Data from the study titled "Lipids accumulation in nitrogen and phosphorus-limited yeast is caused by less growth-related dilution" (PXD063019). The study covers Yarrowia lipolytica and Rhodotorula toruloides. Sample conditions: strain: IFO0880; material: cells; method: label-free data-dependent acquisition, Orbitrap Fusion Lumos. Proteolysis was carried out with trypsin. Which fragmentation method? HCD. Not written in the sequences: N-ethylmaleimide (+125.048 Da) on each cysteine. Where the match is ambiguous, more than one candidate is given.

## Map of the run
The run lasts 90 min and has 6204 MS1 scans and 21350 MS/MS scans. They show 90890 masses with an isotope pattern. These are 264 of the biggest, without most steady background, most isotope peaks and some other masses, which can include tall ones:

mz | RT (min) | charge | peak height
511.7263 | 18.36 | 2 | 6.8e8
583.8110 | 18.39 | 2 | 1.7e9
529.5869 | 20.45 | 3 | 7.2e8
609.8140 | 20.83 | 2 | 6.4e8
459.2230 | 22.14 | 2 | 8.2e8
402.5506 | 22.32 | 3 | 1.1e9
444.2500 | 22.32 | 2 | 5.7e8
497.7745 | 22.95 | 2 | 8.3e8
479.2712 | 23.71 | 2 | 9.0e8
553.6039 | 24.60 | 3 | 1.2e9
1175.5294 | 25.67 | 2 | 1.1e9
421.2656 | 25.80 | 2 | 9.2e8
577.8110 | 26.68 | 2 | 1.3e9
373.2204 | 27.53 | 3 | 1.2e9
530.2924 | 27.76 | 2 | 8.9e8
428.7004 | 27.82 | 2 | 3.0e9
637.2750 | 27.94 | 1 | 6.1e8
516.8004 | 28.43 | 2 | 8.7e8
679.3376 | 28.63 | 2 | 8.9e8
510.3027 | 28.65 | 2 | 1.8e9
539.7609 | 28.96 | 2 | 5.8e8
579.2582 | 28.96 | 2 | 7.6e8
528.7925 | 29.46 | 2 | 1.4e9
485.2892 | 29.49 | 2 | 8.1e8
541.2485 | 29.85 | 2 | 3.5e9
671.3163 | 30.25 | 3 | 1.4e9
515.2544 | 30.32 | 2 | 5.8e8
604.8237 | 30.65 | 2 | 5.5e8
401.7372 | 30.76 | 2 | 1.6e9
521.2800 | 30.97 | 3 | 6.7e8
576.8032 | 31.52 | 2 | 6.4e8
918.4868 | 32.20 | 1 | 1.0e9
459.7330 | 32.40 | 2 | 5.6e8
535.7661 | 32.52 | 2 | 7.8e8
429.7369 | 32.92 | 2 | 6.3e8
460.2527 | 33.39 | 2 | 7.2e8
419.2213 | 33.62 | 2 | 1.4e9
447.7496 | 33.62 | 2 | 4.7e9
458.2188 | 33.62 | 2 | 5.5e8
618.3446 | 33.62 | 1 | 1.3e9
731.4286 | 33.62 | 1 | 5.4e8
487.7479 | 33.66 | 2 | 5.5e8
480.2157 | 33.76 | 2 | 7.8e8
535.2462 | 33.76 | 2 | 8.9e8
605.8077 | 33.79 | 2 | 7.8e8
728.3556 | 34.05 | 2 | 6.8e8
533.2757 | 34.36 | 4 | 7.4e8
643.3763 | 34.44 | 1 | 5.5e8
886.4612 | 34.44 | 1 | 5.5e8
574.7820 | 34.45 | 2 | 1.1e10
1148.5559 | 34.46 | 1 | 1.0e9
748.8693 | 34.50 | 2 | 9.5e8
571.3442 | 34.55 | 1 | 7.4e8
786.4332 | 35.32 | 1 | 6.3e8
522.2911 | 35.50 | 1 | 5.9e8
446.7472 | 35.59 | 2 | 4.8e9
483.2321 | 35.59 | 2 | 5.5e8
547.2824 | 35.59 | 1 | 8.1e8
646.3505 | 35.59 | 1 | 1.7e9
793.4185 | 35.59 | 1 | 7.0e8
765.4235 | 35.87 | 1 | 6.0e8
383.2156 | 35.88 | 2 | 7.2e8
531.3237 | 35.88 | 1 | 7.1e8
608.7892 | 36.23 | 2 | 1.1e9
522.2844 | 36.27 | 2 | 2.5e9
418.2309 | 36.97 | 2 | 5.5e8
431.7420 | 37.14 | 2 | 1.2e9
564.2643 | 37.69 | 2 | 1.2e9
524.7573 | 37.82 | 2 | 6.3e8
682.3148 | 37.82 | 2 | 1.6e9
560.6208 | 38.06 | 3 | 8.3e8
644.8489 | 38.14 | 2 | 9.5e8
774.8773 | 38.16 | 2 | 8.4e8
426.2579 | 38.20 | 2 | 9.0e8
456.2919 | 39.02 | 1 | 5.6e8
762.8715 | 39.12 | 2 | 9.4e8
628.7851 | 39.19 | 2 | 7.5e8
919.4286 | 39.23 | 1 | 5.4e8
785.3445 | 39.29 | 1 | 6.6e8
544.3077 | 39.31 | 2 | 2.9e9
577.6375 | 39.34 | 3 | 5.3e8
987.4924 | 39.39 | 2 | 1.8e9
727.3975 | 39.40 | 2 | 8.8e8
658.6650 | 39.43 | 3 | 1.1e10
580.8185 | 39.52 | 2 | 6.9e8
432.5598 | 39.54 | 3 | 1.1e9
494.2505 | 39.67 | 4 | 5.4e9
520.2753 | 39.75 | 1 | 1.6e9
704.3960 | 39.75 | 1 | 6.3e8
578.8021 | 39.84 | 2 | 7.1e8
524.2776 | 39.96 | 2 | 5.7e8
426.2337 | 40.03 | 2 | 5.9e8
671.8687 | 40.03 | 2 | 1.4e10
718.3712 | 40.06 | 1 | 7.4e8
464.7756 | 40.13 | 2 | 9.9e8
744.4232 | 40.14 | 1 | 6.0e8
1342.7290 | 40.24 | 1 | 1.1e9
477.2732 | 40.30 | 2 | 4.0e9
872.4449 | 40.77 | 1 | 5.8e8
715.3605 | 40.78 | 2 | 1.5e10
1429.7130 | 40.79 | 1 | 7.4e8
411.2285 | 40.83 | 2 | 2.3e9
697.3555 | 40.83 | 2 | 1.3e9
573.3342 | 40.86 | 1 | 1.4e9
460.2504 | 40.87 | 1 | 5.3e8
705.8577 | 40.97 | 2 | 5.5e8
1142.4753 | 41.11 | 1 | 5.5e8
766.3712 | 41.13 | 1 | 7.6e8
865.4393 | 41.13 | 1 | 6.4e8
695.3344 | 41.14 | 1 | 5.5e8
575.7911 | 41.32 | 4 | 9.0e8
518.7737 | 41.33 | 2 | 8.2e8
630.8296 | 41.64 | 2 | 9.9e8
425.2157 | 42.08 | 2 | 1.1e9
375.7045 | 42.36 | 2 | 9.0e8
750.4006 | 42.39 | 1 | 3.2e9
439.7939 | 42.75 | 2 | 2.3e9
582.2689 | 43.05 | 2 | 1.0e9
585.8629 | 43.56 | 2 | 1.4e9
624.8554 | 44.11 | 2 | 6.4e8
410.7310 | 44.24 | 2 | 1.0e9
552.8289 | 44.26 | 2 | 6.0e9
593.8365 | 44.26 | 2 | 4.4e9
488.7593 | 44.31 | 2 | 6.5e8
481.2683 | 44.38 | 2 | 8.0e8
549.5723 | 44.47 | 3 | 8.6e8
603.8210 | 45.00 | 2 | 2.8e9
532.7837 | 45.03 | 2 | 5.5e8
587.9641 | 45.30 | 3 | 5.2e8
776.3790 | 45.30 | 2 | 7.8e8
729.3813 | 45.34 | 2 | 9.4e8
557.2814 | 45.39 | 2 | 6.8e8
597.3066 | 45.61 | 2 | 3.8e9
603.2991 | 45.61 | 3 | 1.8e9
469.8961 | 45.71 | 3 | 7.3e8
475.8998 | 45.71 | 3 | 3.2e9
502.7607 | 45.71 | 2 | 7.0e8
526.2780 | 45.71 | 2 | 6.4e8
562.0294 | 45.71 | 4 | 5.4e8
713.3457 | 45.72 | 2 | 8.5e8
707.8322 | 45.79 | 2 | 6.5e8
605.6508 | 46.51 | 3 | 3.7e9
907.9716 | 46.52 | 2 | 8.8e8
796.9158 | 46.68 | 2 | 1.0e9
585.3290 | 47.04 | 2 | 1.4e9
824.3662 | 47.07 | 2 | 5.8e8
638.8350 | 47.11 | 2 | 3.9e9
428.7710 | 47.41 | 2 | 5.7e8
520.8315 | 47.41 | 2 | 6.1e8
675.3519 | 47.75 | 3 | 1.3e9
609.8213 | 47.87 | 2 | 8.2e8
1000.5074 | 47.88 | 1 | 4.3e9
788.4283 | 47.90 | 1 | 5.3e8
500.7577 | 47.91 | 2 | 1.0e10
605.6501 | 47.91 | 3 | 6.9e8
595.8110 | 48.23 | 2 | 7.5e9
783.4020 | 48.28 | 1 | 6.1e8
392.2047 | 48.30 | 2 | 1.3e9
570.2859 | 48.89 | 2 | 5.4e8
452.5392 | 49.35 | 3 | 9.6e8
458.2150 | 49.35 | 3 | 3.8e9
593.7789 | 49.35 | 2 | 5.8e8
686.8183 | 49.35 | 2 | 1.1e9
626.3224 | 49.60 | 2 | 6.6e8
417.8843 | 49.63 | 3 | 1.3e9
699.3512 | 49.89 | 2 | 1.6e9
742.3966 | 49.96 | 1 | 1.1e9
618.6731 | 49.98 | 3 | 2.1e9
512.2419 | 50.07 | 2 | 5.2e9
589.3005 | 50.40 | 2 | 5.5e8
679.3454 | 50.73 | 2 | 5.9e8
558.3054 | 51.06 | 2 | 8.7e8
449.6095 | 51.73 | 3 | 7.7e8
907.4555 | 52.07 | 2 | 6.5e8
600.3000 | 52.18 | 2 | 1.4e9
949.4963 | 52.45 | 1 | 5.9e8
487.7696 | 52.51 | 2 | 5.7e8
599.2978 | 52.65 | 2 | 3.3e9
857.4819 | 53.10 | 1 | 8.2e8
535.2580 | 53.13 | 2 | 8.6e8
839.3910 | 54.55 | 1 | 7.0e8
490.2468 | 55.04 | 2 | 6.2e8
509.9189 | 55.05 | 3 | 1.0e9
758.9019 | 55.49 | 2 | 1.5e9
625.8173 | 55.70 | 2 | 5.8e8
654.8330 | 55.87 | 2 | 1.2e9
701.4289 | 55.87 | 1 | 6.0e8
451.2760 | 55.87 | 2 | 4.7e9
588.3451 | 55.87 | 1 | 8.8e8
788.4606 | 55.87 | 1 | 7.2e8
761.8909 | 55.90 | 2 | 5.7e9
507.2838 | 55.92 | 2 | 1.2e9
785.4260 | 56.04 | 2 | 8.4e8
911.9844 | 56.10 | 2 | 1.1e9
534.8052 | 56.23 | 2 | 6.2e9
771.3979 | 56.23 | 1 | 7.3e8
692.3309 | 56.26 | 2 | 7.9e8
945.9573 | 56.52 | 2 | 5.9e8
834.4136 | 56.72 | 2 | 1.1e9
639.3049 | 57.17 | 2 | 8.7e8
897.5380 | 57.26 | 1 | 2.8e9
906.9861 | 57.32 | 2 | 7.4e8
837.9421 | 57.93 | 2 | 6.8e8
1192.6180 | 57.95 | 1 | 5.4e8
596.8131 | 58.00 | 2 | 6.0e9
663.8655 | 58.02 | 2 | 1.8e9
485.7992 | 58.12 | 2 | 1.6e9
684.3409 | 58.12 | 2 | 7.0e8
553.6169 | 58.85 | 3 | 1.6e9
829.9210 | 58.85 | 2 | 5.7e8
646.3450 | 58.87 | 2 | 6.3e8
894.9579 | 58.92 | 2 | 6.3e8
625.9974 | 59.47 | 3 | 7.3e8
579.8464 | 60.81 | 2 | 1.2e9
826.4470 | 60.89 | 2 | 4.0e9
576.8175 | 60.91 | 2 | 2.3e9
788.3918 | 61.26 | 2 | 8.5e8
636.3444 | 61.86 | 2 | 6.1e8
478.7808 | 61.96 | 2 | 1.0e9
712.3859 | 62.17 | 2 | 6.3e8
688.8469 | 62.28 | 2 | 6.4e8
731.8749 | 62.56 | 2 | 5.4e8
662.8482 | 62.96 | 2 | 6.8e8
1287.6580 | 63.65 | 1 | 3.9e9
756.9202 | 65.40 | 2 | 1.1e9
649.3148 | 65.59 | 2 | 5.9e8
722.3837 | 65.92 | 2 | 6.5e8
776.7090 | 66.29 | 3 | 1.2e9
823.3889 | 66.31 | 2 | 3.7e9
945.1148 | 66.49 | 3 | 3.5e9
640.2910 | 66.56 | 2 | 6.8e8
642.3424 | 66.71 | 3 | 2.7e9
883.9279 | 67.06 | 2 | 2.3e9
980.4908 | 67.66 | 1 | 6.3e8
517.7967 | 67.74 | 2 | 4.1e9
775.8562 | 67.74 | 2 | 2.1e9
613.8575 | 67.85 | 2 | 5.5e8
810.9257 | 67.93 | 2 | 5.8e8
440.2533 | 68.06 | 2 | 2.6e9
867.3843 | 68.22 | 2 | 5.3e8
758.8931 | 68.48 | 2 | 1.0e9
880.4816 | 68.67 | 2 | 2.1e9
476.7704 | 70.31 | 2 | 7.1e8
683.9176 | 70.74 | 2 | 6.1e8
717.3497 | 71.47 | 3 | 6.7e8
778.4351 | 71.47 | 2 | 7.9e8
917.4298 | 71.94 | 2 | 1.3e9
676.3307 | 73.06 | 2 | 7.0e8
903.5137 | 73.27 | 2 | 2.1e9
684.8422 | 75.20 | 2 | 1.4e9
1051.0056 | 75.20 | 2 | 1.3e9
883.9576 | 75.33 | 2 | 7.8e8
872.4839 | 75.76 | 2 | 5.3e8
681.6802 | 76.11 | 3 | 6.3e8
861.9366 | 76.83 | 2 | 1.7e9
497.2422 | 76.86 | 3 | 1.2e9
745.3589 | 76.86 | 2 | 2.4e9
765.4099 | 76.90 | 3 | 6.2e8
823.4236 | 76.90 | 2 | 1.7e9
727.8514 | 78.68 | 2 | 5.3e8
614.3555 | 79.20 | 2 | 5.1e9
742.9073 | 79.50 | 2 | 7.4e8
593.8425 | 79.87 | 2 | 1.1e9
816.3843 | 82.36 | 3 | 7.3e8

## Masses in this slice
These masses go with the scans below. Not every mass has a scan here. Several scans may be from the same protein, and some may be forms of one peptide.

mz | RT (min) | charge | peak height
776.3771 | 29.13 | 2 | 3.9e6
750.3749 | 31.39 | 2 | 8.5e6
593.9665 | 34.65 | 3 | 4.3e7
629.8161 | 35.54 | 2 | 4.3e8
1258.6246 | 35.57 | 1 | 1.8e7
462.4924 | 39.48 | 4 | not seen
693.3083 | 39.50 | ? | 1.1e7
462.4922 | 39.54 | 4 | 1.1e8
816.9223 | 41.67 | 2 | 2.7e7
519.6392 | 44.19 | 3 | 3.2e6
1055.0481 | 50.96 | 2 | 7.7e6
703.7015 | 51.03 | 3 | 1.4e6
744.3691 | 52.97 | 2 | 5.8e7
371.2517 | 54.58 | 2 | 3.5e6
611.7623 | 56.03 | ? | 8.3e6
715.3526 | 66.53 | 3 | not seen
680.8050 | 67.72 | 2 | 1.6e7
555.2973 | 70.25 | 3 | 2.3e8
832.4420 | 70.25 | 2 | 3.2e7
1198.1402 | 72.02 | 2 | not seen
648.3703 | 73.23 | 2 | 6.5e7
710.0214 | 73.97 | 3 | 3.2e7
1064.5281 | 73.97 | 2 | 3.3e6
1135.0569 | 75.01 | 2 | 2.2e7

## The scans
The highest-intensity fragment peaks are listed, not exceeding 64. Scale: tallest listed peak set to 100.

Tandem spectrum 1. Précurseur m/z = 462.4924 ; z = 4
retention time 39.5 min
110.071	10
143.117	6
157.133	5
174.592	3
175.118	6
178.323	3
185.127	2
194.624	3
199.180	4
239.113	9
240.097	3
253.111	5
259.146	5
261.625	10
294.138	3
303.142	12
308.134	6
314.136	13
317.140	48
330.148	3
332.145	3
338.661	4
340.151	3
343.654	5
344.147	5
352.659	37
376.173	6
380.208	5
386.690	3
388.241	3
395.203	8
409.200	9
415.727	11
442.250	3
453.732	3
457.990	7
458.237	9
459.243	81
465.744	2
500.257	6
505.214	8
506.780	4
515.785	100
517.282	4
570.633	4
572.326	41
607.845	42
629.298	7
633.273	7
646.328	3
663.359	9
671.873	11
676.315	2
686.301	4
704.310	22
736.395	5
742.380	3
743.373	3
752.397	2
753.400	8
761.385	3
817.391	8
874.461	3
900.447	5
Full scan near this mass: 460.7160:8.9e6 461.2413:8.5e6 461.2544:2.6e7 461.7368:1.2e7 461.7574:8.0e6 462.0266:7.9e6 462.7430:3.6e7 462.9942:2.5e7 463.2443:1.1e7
First choice: HTHEQAIISAIEEGRR
Confidence in the match: 99%
Source protein: BY PROTMAP: gi|342321228|gb|EGU13163.1| Nucleoporin-interacting protein NIC96 [Rhodotorula glutinis ATCC 204091] (FGENESH: predicted gene_7.4, A0A0K3CFL4)
Peak annotations: [(110.071, "imm H"), (157.133, "AI-CO internal"), (175.118, "y1+"), (185.127, "AI internal"), (194.624, "y3++"), (239.113, "b2+"), (253.111, "b4++"), (259.146, "y4++"), (308.134, "b5-H2O++"), (317.140, "b5++"), (343.654, "b6-H2O++"), (344.147, "b6-NH3++"), (352.659, "b6++"), (376.173, "b3+"), (380.208, "y6++"), (388.241, "y3+"), (409.200, "b7++"), (415.727, "y7++"), (457.990, "precursor-H2O++++"), (458.237, "precursor-NH3++++"), (459.243, "y8++"), (465.744, "b8++"), (500.257, "y4-NH3+"), (505.214, "b4+"), (506.780, "y9-H2O++"), (515.785, "y9++"), (517.282, "y4+"), (570.633, "y15+++"), (572.326, "y10++"), (607.845, "y11++"), (629.298, "y5-NH3+"), (633.273, "b5+"), (646.328, "y5+"), (663.359, "y12-NH3++"), (671.873, "y12++"), (676.315, "a6+"), (686.301, "b6-H2O+"), (704.310, "b6+"), (736.395, "y13++"), (742.380, "y6-NH3+"), (817.391, "b7+"), (900.447, "y8-NH3+")]

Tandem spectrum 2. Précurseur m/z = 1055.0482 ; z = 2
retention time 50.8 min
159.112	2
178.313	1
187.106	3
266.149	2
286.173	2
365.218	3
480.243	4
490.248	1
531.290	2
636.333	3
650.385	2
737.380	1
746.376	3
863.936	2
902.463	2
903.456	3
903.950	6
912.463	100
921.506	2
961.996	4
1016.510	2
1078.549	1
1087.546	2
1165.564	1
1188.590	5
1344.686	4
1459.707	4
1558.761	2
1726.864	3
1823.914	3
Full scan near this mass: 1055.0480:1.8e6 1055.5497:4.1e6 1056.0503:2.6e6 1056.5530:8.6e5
First choice: SVVPPAVDGVTANGVSQQQQK
Confidence in the match: 99%
Source protein: Uncharacterized protein (FGENESH: predicted gene_9.495, A0A0K3CK34)
Peak annotations: [(159.112, "a2+"), (187.106, "b2+"), (266.149, "PPA internal"), (286.173, "b3+"), (365.218, "b4-H2O+"), (480.243, "PPAVD internal"), (531.290, "y4+"), (650.385, "b7+"), (746.376, "y6+"), (863.936, "y17++"), (902.463, "y8+"), (903.456, "y18-H2O++"), (903.950, "y18-NH3++"), (912.463, "y18++"), (921.506, "b10+"), (961.996, "y19++"), (1016.510, "y9+"), (1087.546, "y10+"), (1188.590, "y11+"), (1344.686, "y13+"), (1459.707, "y14+"), (1558.761, "y15+"), (1726.864, "y17+"), (1823.914, "y18+")]

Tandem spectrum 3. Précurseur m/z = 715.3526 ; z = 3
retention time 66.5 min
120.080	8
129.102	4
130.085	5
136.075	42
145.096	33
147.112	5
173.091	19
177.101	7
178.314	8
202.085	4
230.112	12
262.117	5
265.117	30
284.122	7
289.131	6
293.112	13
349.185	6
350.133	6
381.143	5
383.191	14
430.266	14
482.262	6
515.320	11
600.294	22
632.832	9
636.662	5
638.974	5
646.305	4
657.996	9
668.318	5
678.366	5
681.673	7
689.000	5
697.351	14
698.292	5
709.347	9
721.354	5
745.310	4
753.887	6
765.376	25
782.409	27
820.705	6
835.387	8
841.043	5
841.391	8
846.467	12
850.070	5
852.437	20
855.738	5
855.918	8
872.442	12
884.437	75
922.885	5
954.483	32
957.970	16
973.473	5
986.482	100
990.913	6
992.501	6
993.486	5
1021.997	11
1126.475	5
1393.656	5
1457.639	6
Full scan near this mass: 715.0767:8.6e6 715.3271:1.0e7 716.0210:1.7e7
First choice: TAGFGM(ox)GIEFRDPAYPLSAK
Confidence in the match: 99%
Source protein: FACT complex subunit (RHTO0S_18e02564g, A0A061BF29)
Peak annotations: [(120.080, "imm F"), (129.102, "y1-H2O+"), (130.085, "y1-NH3+"), (136.075, "imm Y"), (145.096, "a2+"), (147.112, "y1+"), (173.091, "b2+"), (230.112, "b3+"), (262.117, "GFG internal"), (284.122, "DPA internal"), (515.320, "y5+"), (632.832, "y11++"), (681.673, "y19+++"), (697.351, "y12++"), (709.347, "precursor-H2O+++"), (753.887, "y13++"), (782.409, "y14++"), (846.467, "y8+"), (852.437, "y16-CH4SO++"), (855.918, "y15++"), (884.437, "y16++"), (954.483, "y18-CH4SO++"), (957.970, "y17++"), (986.482, "y18++"), (1021.997, "y19++")]

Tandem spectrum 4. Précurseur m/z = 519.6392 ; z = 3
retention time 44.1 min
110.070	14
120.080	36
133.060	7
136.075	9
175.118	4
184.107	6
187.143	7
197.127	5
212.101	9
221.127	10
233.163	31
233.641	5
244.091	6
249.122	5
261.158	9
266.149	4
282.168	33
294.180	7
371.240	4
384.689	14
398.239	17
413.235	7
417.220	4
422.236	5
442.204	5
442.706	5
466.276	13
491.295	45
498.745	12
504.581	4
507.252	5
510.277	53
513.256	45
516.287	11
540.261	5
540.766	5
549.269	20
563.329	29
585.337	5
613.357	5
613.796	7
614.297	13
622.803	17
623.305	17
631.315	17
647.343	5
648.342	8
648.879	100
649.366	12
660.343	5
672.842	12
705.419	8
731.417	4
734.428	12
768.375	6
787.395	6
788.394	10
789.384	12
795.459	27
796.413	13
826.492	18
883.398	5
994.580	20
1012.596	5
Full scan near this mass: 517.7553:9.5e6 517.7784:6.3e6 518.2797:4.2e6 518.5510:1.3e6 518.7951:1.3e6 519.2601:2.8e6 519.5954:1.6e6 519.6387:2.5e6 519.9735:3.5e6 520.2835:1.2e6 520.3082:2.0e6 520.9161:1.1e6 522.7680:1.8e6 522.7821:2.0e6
First choice: FIAGRPIAPAPPPPR
Confidence in the match: 99%
Source protein: FGENESH: predicted gene_16.2 protein (FGENESH: predicted gene_16.2, A0A0K3CRI9)
Peak annotations: [(120.080, "imm F"), (175.118, "y1+"), (233.163, "a2+"), (233.641, "y4++"), (261.158, "b2+"), (266.149, "PAP internal"), (282.168, "y5++"), (466.276, "y4+"), (563.329, "y5+"), (613.357, "y12++"), (648.879, "y13++"), (705.419, "y14++"), (731.417, "y7+"), (826.492, "b8+"), (994.580, "b10+"), (1012.596, "y10+")]

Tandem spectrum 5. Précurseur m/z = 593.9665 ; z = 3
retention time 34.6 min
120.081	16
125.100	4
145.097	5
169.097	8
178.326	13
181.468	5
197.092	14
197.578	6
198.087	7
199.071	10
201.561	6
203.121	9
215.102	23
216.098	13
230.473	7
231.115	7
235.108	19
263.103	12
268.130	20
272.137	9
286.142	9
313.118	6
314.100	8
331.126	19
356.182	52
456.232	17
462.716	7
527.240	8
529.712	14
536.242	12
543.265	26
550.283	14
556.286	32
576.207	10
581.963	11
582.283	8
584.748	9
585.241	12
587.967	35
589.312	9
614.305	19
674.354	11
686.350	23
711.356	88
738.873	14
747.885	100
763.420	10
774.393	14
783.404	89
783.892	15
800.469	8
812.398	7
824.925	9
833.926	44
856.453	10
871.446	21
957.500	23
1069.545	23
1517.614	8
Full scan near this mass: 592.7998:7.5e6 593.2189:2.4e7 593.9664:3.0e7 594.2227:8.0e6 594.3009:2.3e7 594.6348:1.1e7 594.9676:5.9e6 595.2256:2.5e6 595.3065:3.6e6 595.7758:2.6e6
First choice: (ac)-ATAFRPQGPTPASHGSR
Confidence in the match: 99%
Source protein: Type 1 phosphatases regulator (FGENESH: predicted gene_14.200, A0A0K3CMC2)
Peak annotations: [(120.081, "imm F"), (169.097, "PA internal"), (197.092, "b2-H2O+"), (215.102, "b2+"), (268.130, "b3-H2O+"), (272.137, "y5++"), (286.142, "b3+"), (356.182, "y7++"), (456.232, "y4+"), (543.265, "y5+"), (556.286, "y16+++"), (587.967, "precursor-H2O+++"), (589.312, "b5+"), (614.305, "y6+"), (674.354, "y13++"), (711.356, "y7+"), (738.873, "y14-H2O++"), (747.885, "y14++"), (774.393, "y15-H2O++"), (783.404, "y15++"), (812.398, "y8+"), (824.925, "y16-H2O++"), (833.926, "y16++"), (871.446, "b8+"), (1069.545, "b10+")]

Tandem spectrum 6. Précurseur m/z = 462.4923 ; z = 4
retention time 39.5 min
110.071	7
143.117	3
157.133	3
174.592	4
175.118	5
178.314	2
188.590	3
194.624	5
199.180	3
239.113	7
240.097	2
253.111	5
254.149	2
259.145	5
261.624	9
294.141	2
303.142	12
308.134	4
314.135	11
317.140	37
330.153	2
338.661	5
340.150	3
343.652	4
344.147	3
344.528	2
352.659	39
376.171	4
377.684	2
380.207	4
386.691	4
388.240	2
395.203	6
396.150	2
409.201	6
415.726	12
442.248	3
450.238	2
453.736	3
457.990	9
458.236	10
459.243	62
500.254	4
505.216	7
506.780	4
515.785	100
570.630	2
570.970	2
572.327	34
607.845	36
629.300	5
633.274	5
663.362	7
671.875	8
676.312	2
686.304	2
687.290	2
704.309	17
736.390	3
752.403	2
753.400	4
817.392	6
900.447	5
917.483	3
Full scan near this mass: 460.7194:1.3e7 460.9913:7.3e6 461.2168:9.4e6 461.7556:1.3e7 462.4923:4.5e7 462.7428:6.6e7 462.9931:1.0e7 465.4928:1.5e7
Same precursor as scan 1 and at about the same time. The peaks in common include scan 1's y7++, y8++, y9++, y10++, y11++, y12++, y13++ and y15+++.
First choice: HTHEQAIISAIEEGRR
Confidence in the match: 99%
Source protein: BY PROTMAP: gi|342321228|gb|EGU13163.1| Nucleoporin-interacting protein NIC96 [Rhodotorula glutinis ATCC 204091] (FGENESH: predicted gene_7.4, A0A0K3CFL4)
Peak annotations: [(110.071, "imm H"), (175.118, "y1+"), (188.590, "b3++"), (194.624, "y3++"), (239.113, "b2+"), (253.111, "b4++"), (259.145, "y4++"), (308.134, "b5-H2O++"), (317.140, "b5++"), (343.652, "b6-H2O++"), (344.147, "b6-NH3++"), (352.659, "b6++"), (376.171, "b3+"), (380.207, "y6++"), (388.240, "y3+"), (409.201, "b7++"), (415.726, "y7++"), (450.238, "y8-H2O++"), (457.990, "precursor-H2O++++"), (458.236, "precursor-NH3++++"), (459.243, "y8++"), (500.254, "y4-NH3+"), (505.216, "b4+"), (506.780, "y9-H2O++"), (515.785, "y9++"), (570.630, "y15+++"), (572.327, "y10++"), (607.845, "y11++"), (629.300, "y5-NH3+"), (633.274, "b5+"), (663.362, "y12-NH3++"), (671.875, "y12++"), (676.312, "a6+"), (686.304, "b6-H2O+"), (687.290, "b6-NH3+"), (704.309, "b6+"), (736.390, "y13++"), (817.392, "b7+"), (900.447, "y8-NH3+"), (917.483, "y8+")]

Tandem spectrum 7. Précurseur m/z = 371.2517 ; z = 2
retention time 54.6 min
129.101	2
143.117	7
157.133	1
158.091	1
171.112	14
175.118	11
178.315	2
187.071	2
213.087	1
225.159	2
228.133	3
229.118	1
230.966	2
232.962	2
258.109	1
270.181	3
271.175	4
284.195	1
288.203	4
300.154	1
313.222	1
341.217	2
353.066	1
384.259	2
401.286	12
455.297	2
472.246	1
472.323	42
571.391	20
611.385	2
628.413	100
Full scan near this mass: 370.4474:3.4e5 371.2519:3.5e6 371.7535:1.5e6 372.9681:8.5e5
First choice: IGVALLR
Confidence in the match: 50%
Other possibilities: IGVAIIR - 50%
Source protein: UDP-N-acetylglucosamine--dolichyl-phosphate N-acetylglucosaminephosphotransferase (FGENESH: predicted gene_15.128, A0A0K3CUM9)
Peak annotations, assuming the first: [(143.117, "a2+"), (158.091, "y1-NH3+"), (171.112, "b2+"), (175.118, "y1+"), (228.133, "GVA internal"), (270.181, "b3+"), (271.175, "y2-NH3+"), (284.195, "VAL internal"), (288.203, "y2+"), (313.222, "a4+"), (341.217, "b4+"), (384.259, "y3-NH3+"), (401.286, "y3+"), (455.297, "y4-NH3+"), (472.323, "y4+"), (571.391, "y5+"), (611.385, "y6-NH3+"), (628.413, "y6+")]

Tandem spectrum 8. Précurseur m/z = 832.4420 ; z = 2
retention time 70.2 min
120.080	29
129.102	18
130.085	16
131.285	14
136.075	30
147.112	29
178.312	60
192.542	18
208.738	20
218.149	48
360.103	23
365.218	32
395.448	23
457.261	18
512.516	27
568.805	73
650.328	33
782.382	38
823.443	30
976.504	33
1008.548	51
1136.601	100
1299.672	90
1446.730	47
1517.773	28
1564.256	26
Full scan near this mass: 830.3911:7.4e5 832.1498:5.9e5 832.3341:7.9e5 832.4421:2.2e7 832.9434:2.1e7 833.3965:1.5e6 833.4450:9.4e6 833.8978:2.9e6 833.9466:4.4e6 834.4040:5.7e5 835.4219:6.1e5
First choice: INADRPDLLQYFAK
Confidence in the match: 90%
Source protein: FACT complex subunit (RHTO0S_18e02564g, A0A061BF29)
Peak annotations: [(120.080, "imm F"), (129.102, "y1-H2O+"), (130.085, "y1-NH3+"), (136.075, "imm Y"), (147.112, "y1+"), (218.149, "y2+"), (365.218, "y3+"), (568.805, "b10++"), (650.328, "b11++"), (782.382, "b7+"), (823.443, "precursor-H2O++"), (1008.548, "b9+"), (1136.601, "b10+"), (1299.672, "b11+"), (1446.730, "b12+"), (1517.773, "b13+")]

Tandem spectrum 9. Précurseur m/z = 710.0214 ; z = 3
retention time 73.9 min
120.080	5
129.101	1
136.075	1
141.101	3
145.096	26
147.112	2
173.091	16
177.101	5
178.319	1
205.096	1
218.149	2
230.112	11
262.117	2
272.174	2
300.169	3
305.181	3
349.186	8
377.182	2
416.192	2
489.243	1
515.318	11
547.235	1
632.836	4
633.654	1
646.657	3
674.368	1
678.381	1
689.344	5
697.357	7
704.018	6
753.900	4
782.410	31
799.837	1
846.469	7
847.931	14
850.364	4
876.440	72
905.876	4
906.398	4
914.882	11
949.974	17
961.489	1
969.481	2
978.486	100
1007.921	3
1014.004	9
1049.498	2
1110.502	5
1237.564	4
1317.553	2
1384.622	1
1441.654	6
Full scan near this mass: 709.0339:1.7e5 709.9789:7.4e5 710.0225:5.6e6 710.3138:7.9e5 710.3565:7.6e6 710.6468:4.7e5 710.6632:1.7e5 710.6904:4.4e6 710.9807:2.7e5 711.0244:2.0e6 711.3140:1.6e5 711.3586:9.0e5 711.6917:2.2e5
Against scan 3, this peptide measures about 15.99 Da lighter. Recurring here: scan 3's b3+, y1+, y5+, y8+, y11++, y12++, y13++ and y14++. Moved by the same mass, divided by the ion's charge: that scan's y15++ to 847.931, y16++ to 876.440, y17++ to 949.974, y18++ to 978.486, y19++ to 1014.004.
First choice: TAGFGMGIEFRDPAYPLSAK
Confidence in the match: 99%
Source protein: FACT complex subunit (RHTO0S_18e02564g, A0A061BF29)
Peak annotations: [(120.080, "imm F"), (129.101, "y1-H2O+"), (136.075, "imm Y"), (145.096, "a2+"), (147.112, "y1+"), (173.091, "b2+"), (177.101, "GF-CO internal"), (205.096, "GF internal"), (218.149, "y2+"), (230.112, "b3+"), (262.117, "GFG internal"), (305.181, "y3+"), (349.186, "a4+"), (377.182, "b4+"), (416.192, "b5-H2O+"), (515.318, "y5+"), (547.235, "b6-H2O+"), (632.836, "y11++"), (633.654, "y17+++"), (678.381, "y6+"), (697.357, "y12++"), (704.018, "precursor-H2O+++"), (753.900, "y13++"), (782.410, "y14++"), (846.469, "y8+"), (847.931, "y15++"), (876.440, "y16++"), (949.974, "y17++"), (961.489, "y9+"), (969.481, "y18-H2O++"), (978.486, "y18++"), (1014.004, "y19++")]

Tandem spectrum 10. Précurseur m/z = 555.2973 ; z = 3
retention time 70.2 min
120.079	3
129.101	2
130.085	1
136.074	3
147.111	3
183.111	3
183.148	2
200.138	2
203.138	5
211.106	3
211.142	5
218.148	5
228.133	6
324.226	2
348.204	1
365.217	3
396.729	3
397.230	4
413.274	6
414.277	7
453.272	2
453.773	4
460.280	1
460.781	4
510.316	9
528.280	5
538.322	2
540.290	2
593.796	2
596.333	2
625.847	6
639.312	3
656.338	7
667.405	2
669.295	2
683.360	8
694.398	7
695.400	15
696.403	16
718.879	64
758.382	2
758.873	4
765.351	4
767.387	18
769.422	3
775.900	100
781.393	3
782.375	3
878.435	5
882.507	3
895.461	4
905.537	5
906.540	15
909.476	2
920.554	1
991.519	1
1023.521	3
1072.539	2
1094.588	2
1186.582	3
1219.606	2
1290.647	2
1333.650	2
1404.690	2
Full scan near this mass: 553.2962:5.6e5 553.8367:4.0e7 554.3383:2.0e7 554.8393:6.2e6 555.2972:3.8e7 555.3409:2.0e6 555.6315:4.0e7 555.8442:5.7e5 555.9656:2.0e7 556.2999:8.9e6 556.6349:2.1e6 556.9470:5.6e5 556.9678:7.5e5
The same neutral mass as scan 8, at another charge and at about the same time. Shared peaks include that scan's b7+, y1+, y2+ and y3+.
First choice: INADRPDLLQYFAK
Confidence in the match: 99%
Source protein: FACT complex subunit (RHTO0S_18e02564g, A0A061BF29)
Peak annotations: [(120.079, "imm F"), (129.101, "y1-H2O+"), (130.085, "y1-NH3+"), (136.074, "imm Y"), (147.111, "y1+"), (183.111, "y3++"), (200.138, "a2+"), (211.106, "b2-NH3+"), (218.148, "y2+"), (228.133, "b2+"), (365.217, "y3+"), (528.280, "y4+"), (625.847, "y10++"), (639.312, "y5-NH3+"), (656.338, "y5+"), (683.360, "y11++"), (718.879, "y12++"), (765.351, "b7-NH3+"), (767.387, "y13-NH3++"), (769.422, "y6+"), (775.900, "y13++"), (782.375, "b7+"), (878.435, "b8-NH3+"), (882.507, "y7+"), (895.461, "b8+"), (991.519, "b9-NH3+"), (1094.588, "y9+")]

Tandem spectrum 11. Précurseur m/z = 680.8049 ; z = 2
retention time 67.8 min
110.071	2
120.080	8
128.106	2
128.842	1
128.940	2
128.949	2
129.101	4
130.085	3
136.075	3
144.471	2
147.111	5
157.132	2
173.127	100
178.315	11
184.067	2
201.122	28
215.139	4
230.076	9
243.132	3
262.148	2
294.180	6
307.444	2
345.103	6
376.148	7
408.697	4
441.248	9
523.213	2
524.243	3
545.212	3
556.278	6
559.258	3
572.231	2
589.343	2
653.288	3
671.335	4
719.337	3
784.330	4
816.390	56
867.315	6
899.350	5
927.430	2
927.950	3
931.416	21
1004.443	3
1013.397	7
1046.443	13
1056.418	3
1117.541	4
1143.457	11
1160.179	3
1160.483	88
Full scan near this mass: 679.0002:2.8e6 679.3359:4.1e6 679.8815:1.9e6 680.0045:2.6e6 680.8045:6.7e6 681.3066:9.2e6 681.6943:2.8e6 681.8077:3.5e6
First choice: TVNDDPYDFFK
Confidence in the match: 99%
Source protein: FACT complex subunit (RHTO0S_18e02564g, A0A061BF29)
Peak annotations: [(120.080, "imm F"), (129.101, "y1-H2O+"), (130.085, "y1-NH3+"), (136.075, "imm Y"), (147.111, "y1+"), (173.127, "a2+"), (201.122, "b2+"), (230.076, "ND internal"), (294.180, "y2+"), (345.103, "NDD internal"), (376.148, "DPY internal"), (408.697, "y6++"), (441.248, "y3+"), (523.213, "PYDF internal"), (545.212, "b5+"), (556.278, "y4+"), (572.231, "y9-NH3++"), (719.337, "y5+"), (816.390, "y6+"), (931.416, "y7+"), (1046.443, "y8+"), (1143.457, "y9-NH3+"), (1160.483, "y9+")]

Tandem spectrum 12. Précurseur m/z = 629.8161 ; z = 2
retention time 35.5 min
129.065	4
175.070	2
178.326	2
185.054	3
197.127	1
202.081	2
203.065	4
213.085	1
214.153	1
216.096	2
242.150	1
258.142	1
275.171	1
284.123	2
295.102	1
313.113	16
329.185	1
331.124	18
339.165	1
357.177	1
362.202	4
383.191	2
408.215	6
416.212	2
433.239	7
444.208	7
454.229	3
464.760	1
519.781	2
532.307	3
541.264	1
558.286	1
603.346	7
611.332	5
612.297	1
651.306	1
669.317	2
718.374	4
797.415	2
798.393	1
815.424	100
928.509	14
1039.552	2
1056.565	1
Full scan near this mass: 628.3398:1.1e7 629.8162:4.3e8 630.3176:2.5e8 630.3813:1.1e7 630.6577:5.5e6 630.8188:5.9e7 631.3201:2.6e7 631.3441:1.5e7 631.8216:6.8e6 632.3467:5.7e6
First choice: DSQLPDAVASQK
Confidence in the match: 99%
Source protein: FACT complex subunit (RHTO0S_18e02564g, A0A061BF29)
Peak annotations: [(175.070, "a2+"), (185.054, "b2-H2O+"), (203.065, "b2+"), (213.085, "PD internal"), (214.153, "QL-CO internal"), (216.096, "SQ internal"), (242.150, "QL internal"), (258.142, "y2-NH3+"), (275.171, "y2+"), (284.123, "PDA internal"), (313.113, "b3-H2O+"), (331.124, "b3+"), (357.177, "DAVA internal"), (362.202, "y3+"), (383.191, "PDAV internal"), (408.215, "y8++"), (416.212, "y4-NH3+"), (433.239, "y4+"), (444.208, "b4+"), (454.229, "QLPD internal"), (464.760, "y9++"), (519.781, "y10-H2O++"), (532.307, "y5+"), (541.264, "b5+"), (603.346, "y6+"), (718.374, "y7+"), (797.415, "y8-H2O+"), (798.393, "y8-NH3+"), (815.424, "y8+"), (928.509, "y9+"), (1039.552, "y10-NH3+"), (1056.565, "y10+")]

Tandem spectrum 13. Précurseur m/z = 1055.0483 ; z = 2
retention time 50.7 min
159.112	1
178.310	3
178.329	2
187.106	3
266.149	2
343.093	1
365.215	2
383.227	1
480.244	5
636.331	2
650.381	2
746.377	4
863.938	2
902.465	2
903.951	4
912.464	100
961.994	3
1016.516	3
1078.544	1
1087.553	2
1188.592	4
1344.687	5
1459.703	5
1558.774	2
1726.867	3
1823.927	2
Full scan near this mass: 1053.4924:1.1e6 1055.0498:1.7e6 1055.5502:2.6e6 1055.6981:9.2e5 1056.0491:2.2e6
Same precursor as scan 2 and at about the same time. Recurring here: that scan's y13+, y14+, y15+, y17+, y17++, y18+, y18++ and y19++.
First choice: SVVPPAVDGVTANGVSQQQQK
Confidence in the match: 99%
Source protein: Uncharacterized protein (FGENESH: predicted gene_9.495, A0A0K3CK34)
Peak annotations: [(159.112, "a2+"), (187.106, "b2+"), (266.149, "PPA internal"), (365.215, "b4-H2O+"), (383.227, "b4+"), (480.244, "PPAVD internal"), (650.381, "b7+"), (746.377, "y6+"), (863.938, "y17++"), (902.465, "y8+"), (903.951, "y18-NH3++"), (912.464, "y18++"), (961.994, "y19++"), (1016.516, "y9+"), (1087.553, "y10+"), (1188.592, "y11+"), (1344.687, "y13+"), (1459.703, "y14+"), (1558.774, "y15+"), (1726.867, "y17+"), (1823.927, "y18+")]

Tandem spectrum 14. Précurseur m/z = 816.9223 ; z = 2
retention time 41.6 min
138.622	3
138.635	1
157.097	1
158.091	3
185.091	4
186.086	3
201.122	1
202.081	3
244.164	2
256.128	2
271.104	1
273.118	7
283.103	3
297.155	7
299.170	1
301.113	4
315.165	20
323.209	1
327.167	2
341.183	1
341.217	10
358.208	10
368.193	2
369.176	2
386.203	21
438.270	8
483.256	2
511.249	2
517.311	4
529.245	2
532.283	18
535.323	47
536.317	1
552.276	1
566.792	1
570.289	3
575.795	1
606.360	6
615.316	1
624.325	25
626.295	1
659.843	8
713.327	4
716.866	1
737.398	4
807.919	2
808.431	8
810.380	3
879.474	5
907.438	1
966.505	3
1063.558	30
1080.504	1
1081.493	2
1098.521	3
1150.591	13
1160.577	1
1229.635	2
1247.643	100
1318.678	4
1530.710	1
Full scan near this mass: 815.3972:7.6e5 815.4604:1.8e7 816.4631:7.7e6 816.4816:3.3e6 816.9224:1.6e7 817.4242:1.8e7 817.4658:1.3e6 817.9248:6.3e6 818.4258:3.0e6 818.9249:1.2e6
First choice: LSNAPSPSAAMAPPPPK
Confidence in the match: 99%
Source protein: Uncharacterized protein (FGENESH: predicted gene_5.404, A0A0K3CDK7)
Peak annotations: [(157.097, "PS-CO internal"), (158.091, "NA-CO internal"), (185.091, "PS internal"), (186.086, "NA internal"), (201.122, "b2+"), (202.081, "SN internal"), (244.164, "y2+"), (256.128, "APS internal"), (273.118, "SNA internal"), (297.155, "b3-H2O+"), (315.165, "b3+"), (323.209, "y3-H2O+"), (327.167, "PSAA internal"), (341.217, "y3+"), (358.208, "a4+"), (368.193, "b4-H2O+"), (369.176, "b4-NH3+"), (386.203, "b4+"), (438.270, "y4+"), (483.256, "b5+"), (511.249, "PSPSAA internal"), (529.245, "PSAAMA internal"), (532.283, "y11++"), (535.323, "y5+"), (552.276, "b6-H2O+"), (566.792, "y12-H2O++"), (570.289, "b6+"), (575.795, "y12++"), (606.360, "y6+"), (615.316, "y13-H2O++"), (624.325, "y13++"), (659.843, "y14++"), (716.866, "y15++"), (737.398, "y7+"), (807.919, "precursor-H2O++"), (808.431, "y8+"), (879.474, "y9+"), (966.505, "y10+"), (1063.558, "y11+"), (1080.504, "b12-H2O+"), (1081.493, "b12-NH3+"), (1098.521, "b12+"), (1150.591, "y12+"), (1229.635, "y13-H2O+"), (1247.643, "y13+"), (1318.678, "y14+")]

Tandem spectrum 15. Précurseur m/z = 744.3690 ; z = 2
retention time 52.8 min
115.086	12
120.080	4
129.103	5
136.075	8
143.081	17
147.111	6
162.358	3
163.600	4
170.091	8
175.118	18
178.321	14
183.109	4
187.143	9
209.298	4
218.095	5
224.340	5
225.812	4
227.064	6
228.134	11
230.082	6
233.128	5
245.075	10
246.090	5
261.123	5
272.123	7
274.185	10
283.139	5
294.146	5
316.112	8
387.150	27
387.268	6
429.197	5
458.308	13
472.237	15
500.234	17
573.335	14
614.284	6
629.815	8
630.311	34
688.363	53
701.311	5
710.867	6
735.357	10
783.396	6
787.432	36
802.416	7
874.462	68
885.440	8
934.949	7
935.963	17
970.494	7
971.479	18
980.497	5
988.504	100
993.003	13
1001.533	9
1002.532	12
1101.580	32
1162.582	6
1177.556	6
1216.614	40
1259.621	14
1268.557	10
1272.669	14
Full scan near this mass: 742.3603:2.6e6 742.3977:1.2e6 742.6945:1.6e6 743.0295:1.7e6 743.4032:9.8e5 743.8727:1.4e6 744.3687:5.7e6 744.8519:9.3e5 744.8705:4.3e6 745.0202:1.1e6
First choice: AAEDLNSVDDAIVR
Confidence in the match: 99%
Source protein: BY PROTMAP: gi|342321228|gb|EGU13163.1| Nucleoporin-interacting protein NIC96 [Rhodotorula glutinis ATCC 204091] (FGENESH: predicted gene_7.4, A0A0K3CFL4)
Peak annotations: [(115.086, "a2+"), (143.081, "b2+"), (175.118, "y1+"), (227.064, "ED-H2O internal"), (228.134, "LN internal"), (245.075, "ED internal"), (272.123, "b3+"), (274.185, "y2+"), (316.112, "AED internal"), (387.150, "b4+"), (387.268, "y3+"), (429.197, "AEDL internal"), (458.308, "y4+"), (472.237, "a5+"), (500.234, "b5+"), (573.335, "y5+"), (614.284, "b6+"), (688.363, "y6+"), (701.311, "b7+"), (735.357, "precursor-H2O++"), (787.432, "y7+"), (874.462, "y8+"), (970.494, "y9-H2O+"), (971.479, "y9-NH3+"), (988.504, "y9+"), (1101.580, "y10+"), (1216.614, "y11+")]

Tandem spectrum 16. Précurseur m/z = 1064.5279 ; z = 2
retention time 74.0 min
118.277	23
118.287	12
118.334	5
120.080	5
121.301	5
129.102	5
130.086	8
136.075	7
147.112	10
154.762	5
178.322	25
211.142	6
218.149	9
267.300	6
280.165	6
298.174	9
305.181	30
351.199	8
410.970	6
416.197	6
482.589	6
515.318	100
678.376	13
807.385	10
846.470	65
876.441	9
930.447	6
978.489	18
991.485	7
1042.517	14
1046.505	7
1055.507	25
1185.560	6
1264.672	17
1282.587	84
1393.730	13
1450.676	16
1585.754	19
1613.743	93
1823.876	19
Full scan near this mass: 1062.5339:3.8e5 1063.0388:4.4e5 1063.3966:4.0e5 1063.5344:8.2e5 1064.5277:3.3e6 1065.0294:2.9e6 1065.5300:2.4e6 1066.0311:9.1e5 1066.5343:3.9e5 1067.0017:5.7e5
Same neutral mass as scan 9, at another charge and at about the same time. Shared peaks include scan 9's y1+, y2+, y3+, y5+, y6+, y8+, y16++ and y18++.
First choice: TAGFGMGIEFRDPAYPLSAK
Confidence in the match: 99%
Source protein: FACT complex subunit (RHTO0S_18e02564g, A0A061BF29)
Peak annotations: [(120.080, "imm F"), (129.102, "y1-H2O+"), (130.086, "y1-NH3+"), (136.075, "imm Y"), (147.112, "y1+"), (211.142, "PL internal"), (218.149, "y2+"), (280.165, "PLS-H2O internal"), (298.174, "PLS internal"), (305.181, "y3+"), (416.197, "b5-H2O+"), (515.318, "y5+"), (678.376, "y6+"), (807.385, "b15++"), (846.470, "y8+"), (876.441, "y16++"), (978.489, "y18++"), (991.485, "b19++"), (1264.672, "y11+"), (1282.587, "b12+"), (1393.730, "y12+"), (1450.676, "b14+"), (1585.754, "a15+"), (1613.743, "b15+"), (1823.876, "b17+")]

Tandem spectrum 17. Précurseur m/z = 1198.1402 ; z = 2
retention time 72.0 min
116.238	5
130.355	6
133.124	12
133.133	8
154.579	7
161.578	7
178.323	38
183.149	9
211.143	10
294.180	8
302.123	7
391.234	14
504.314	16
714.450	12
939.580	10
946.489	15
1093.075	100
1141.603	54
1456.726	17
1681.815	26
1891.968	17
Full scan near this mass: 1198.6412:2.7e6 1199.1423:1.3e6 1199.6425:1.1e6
First choice: LPPPVPLPQPPSAQQVTPASSMR
Confidence in the match: 60%
Source protein: Uncharacterized protein (FGENESH: predicted gene_5.404, A0A0K3CDK7), if the peptide is right
Peak annotations: [(183.149, "a2+"), (211.143, "b2+"), (294.180, "PPV internal"), (391.234, "PPPV internal"), (504.314, "b5+"), (714.450, "b7+"), (939.580, "b9+"), (946.489, "y18++"), (1093.075, "y21++"), (1141.603, "y22++"), (1456.726, "y14+"), (1681.815, "y16+"), (1891.968, "y18+")]

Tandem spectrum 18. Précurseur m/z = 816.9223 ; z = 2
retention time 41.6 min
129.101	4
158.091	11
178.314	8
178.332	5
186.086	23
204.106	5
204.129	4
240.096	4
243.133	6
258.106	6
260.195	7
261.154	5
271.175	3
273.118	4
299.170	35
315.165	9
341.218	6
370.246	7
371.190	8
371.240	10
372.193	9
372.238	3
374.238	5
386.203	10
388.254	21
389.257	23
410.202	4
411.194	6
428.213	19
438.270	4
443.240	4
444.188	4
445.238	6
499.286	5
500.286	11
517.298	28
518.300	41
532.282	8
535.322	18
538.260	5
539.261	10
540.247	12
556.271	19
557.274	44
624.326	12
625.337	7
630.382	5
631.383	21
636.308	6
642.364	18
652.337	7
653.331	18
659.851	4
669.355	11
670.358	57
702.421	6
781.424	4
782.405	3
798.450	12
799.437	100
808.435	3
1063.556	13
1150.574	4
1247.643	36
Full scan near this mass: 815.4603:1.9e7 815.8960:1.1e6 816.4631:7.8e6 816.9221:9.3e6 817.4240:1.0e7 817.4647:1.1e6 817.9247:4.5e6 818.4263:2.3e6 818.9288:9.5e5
Same precursor as scan 14 and at about the same time. Recurring here: that scan's y3+, y4+, y5+, y8+, y11+, y11++, y13+ and y13++.
First choice: LSNAPSPSAAMAPPPPK
Confidence in the match: 99%
Source protein: Uncharacterized protein (FGENESH: predicted gene_5.404, A0A0K3CDK7)
Peak annotations: [(129.101, "y1-H2O+"), (273.118, "SNA internal"), (315.165, "b3+"), (341.218, "y3+"), (386.203, "b4+"), (438.270, "y4+"), (518.300, "y5-NH3+"), (532.282, "y11++"), (535.322, "y5+"), (624.326, "y13++"), (808.435, "y8+"), (1063.556, "y11+"), (1247.643, "y13+")]

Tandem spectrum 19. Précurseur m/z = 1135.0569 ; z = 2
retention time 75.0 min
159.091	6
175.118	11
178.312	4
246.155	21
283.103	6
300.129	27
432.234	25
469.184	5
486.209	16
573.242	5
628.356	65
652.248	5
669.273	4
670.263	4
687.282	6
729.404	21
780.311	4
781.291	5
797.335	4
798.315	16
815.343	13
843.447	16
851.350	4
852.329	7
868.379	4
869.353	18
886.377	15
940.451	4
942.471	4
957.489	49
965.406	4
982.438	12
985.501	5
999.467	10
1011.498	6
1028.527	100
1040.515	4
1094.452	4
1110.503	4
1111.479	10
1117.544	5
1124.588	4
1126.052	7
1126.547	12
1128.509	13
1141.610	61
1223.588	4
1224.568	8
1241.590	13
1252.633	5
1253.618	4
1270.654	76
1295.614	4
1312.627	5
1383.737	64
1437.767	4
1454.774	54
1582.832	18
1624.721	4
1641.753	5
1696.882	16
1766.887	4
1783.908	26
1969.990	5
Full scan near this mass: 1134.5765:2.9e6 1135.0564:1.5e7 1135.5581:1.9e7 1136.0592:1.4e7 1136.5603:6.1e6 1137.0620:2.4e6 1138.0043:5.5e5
First choice: NGQWSNQALEIANNTPVWAR
Confidence in the match: 99%
Source protein: BY PROTMAP: gi|342321228|gb|EGU13163.1| Nucleoporin-interacting protein NIC96 [Rhodotorula glutinis ATCC 204091] (FGENESH: predicted gene_7.4, A0A0K3CFL4)
Peak annotations: [(159.091, "imm W"), (175.118, "y1+"), (246.155, "y2+"), (283.103, "b3-NH3+"), (300.129, "b3+"), (432.234, "y3+"), (469.184, "b4-NH3+"), (486.209, "b4+"), (573.242, "b5+"), (628.356, "y5+"), (669.273, "b6-H2O+"), (670.263, "b6-NH3+"), (687.282, "b6+"), (729.404, "y6+"), (797.335, "b7-H2O+"), (798.315, "b7-NH3+"), (815.343, "b7+"), (843.447, "y7+"), (869.353, "b8-NH3+"), (886.377, "b8+"), (957.489, "y8+"), (982.438, "b9-NH3+"), (985.501, "y17++"), (999.467, "b9+"), (1011.498, "y9-NH3+"), (1028.527, "y9+"), (1040.515, "y18-H2O++"), (1110.503, "b10-H2O+"), (1111.479, "b10-NH3+"), (1124.588, "y10-NH3+"), (1126.052, "precursor-H2O++"), (1126.547, "precursor-NH3++"), (1128.509, "b10+"), (1141.610, "y10+"), (1223.588, "b11-H2O+"), (1224.568, "b11-NH3+"), (1241.590, "b11+"), (1252.633, "y11-H2O+"), (1253.618, "y11-NH3+"), (1270.654, "y11+"), (1312.627, "b12+"), (1383.737, "y12+"), (1454.774, "y13+"), (1582.832, "y14+"), (1624.721, "b15-NH3+"), (1641.753, "b15+"), (1696.882, "y15+"), (1766.887, "y16-NH3+"), (1783.908, "y16+"), (1969.990, "y17+")]

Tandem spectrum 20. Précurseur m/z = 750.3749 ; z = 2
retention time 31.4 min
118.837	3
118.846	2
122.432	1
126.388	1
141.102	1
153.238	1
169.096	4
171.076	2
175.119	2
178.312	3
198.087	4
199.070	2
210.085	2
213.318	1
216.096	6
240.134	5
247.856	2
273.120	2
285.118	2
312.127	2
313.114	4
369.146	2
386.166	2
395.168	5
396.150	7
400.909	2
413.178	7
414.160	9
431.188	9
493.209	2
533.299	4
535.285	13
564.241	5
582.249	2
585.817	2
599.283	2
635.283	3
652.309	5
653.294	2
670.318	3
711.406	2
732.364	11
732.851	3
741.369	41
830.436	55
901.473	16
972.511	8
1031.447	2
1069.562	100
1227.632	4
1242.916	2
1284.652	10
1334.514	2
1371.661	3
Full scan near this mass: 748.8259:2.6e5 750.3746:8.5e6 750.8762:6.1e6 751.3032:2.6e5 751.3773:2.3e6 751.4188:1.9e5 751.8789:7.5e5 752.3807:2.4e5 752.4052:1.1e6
First choice: QSGGTPAAPAETGSLR
Confidence in the match: 99%
Source protein: Uncharacterized protein (FGENESH: predicted gene_9.495, A0A0K3CK34)
Peak annotations: [(141.102, "PA-CO internal"), (169.096, "PA internal"), (175.119, "y1+"), (198.087, "b2-H2O+"), (199.070, "b2-NH3+"), (216.096, "b2+"), (240.134, "PAA internal"), (273.120, "b3+"), (312.127, "b4-H2O+"), (313.114, "b4-NH3+"), (413.178, "b5-H2O+"), (414.160, "b5-NH3+"), (431.188, "b5+"), (533.299, "y5+"), (535.285, "y11++"), (582.249, "b7-NH3+"), (599.283, "b7+"), (652.309, "b8-H2O+"), (653.294, "b8-NH3+"), (670.318, "b8+"), (741.369, "precursor-H2O++"), (830.436, "y8+"), (901.473, "y9+"), (972.511, "y10+"), (1069.562, "y11+"), (1227.632, "y13+"), (1284.652, "y14+")]

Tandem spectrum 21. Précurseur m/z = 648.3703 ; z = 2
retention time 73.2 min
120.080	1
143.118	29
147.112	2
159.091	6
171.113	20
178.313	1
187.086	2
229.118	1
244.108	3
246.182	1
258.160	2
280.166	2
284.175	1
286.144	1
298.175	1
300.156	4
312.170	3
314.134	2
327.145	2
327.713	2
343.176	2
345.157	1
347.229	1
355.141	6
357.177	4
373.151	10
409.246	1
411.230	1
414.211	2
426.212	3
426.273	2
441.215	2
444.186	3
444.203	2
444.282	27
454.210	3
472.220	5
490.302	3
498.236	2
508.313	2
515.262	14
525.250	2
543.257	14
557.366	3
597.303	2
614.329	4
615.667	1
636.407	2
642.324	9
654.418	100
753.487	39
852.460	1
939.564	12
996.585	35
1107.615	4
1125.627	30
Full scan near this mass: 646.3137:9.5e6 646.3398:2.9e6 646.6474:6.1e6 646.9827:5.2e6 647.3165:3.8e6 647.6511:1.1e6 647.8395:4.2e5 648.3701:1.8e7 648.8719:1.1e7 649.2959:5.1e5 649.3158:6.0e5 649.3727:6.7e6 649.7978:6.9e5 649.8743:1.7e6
First choice: AVEGWVPLPTVK
Confidence in the match: 99%
Source protein: FGENESH: predicted gene_16.2 protein (FGENESH: predicted gene_16.2, A0A0K3CRI9)
Peak annotations: [(143.118, "a2+"), (147.112, "y1+"), (159.091, "imm W"), (171.113, "b2+"), (229.118, "VE internal"), (244.108, "GW internal"), (246.182, "y2+"), (280.166, "PTV-H2O internal"), (298.175, "PTV internal"), (300.156, "b3+"), (327.713, "y6++"), (343.176, "GWV internal"), (347.229, "y3+"), (355.141, "EGW-H2O internal"), (357.177, "b4+"), (373.151, "EGW internal"), (409.246, "PLPT internal"), (426.273, "y4-H2O+"), (444.282, "y4+"), (472.220, "VEGW internal"), (508.313, "PLPTV internal"), (515.262, "a5+"), (525.250, "b5-H2O+"), (543.257, "b5+"), (557.366, "y5+"), (614.329, "a6+"), (636.407, "y6-H2O+"), (642.324, "b6+"), (654.418, "y6+"), (753.487, "y7+"), (852.460, "b8+"), (939.564, "y8+"), (996.585, "y9+"), (1107.615, "y10-H2O+"), (1125.627, "y10+")]

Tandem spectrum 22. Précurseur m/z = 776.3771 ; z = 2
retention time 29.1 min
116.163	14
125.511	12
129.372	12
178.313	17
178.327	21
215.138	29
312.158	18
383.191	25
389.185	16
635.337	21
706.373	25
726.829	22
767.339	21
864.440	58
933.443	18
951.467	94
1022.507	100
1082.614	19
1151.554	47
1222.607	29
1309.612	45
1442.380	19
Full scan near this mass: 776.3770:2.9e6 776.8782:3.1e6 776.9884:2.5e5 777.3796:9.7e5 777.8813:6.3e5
First choice: ELSAQ(deam)ASSAASTAQTK
Confidence in the match: 99%
Source protein: FGENESH: predicted gene_6.421 protein (FGENESH: predicted gene_6.421, A0A0K3CFA6)
Peak annotations: [(215.138, "a2+"), (312.158, "b3-H2O+"), (383.191, "b4-H2O+"), (635.337, "y6+"), (706.373, "y7+"), (864.440, "y9+"), (951.467, "y10+"), (1022.507, "y11+"), (1151.554, "y12+"), (1222.607, "y13+"), (1309.612, "y14+")]

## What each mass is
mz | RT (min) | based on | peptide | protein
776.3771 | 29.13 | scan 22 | ELSAQ(deam)ASSAASTAQTK | FGENESH: predicted gene_6.421 protein (A0A0K3CFA6)
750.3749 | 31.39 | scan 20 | QSGGTPAAPAETGSLR | Uncharacterized protein (A0A0K3CK34)
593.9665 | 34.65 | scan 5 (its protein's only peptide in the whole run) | (ac)-ATAFRPQGPTPASHGSR | Type 1 phosphatases regulator (A0A0K3CMC2) (rests on one peptide)
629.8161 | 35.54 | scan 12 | DSQLPDAVASQK | FACT complex subunit (A0A061BF29)
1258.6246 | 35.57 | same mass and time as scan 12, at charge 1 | DSQLPDAVASQK | FACT complex subunit (A0A061BF29)
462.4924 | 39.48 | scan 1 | HTHEQAIISAIEEGRR | BY PROTMAP: gi|342321228|gb|EGU13163.1| Nucleoporin-interacting protein NIC96 [Rhodotorula glutinis ATCC 204091] (A0A0K3CFL4)
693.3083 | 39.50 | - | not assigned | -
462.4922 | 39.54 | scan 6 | HTHEQAIISAIEEGRR | BY PROTMAP: gi|342321228|gb|EGU13163.1| Nucleoporin-interacting protein NIC96 [Rhodotorula glutinis ATCC 204091] (A0A0K3CFL4)
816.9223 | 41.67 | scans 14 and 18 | LSNAPSPSAAMAPPPPK | Uncharacterized protein (A0A0K3CDK7)
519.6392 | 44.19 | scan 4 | FIAGRPIAPAPPPPR | FGENESH: predicted gene_16.2 protein (A0A0K3CRI9)
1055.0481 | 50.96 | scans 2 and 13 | SVVPPAVDGVTANGVSQQQQK | Uncharacterized protein (A0A0K3CK34)
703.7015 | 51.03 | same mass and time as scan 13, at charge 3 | SVVPPAVDGVTANGVSQQQQK | Uncharacterized protein (A0A0K3CK34)
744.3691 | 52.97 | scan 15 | AAEDLNSVDDAIVR | BY PROTMAP: gi|342321228|gb|EGU13163.1| Nucleoporin-interacting protein NIC96 [Rhodotorula glutinis ATCC 204091] (A0A0K3CFL4)
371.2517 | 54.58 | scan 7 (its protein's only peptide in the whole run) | IGVALLR (I or L uncertain) | UDP-N-acetylglucosamine--dolichyl-phosphate N-acetylglucosaminephosphotransferase (A0A0K3CUM9) (rests on one peptide)
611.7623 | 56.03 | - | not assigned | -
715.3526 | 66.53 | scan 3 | TAGFGM(ox)GIEFRDPAYPLSAK | FACT complex subunit (A0A061BF29)
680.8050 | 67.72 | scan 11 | TVNDDPYDFFK | FACT complex subunit (A0A061BF29)
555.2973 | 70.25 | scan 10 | INADRPDLLQYFAK | FACT complex subunit (A0A061BF29)
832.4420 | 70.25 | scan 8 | INADRPDLLQYFAK | FACT complex subunit (A0A061BF29)
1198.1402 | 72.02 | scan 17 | LPPPVPLPQPPSAQQVTPASSMR (uncertain) | Uncharacterized protein (A0A0K3CDK7), if the peptide is right
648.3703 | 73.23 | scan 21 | AVEGWVPLPTVK | FGENESH: predicted gene_16.2 protein (A0A0K3CRI9)
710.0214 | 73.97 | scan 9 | TAGFGMGIEFRDPAYPLSAK | FACT complex subunit (A0A061BF29)
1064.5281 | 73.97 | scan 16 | TAGFGMGIEFRDPAYPLSAK | FACT complex subunit (A0A061BF29)
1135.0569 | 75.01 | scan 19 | NGQWSNQALEIANNTPVWAR | BY PROTMAP: gi|342321228|gb|EGU13163.1| Nucleoporin-interacting protein NIC96 [Rhodotorula glutinis ATCC 204091] (A0A0K3CFL4)

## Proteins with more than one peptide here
- Scans 1, 6, 15 and 19: 3 peptides of BY PROTMAP: gi|342321228|gb|EGU13163.1| Nucleoporin-interacting protein NIC96 [Rhodotorula glutinis ATCC 204091] (FGENESH: predicted gene_7.4, A0A0K3CFL4). These scans cover residues 955-970, 1190-1209 and 1668-1681 of its 1753 residues.
- Scans 2, 13 and 20: 2 peptides of Uncharacterized protein (FGENESH: predicted gene_9.495, A0A0K3CK34). These scans cover residues 623-638 and 719-739 of its 1016 residues.
- Scans 3, 8, 9, 10, 11, 12 and 16: 4 peptides of FACT complex subunit (RHTO0S_18e02564g, A0A061BF29). These scans cover residues 342-375, 524-535 and 911-921 of its 1025 residues.
- Scans 4 and 21: 2 peptides of FGENESH: predicted gene_16.2 protein (FGENESH: predicted gene_16.2, A0A0K3CRI9). These scans cover residues 1049-1063 and 1716-1727 of its 1834 residues.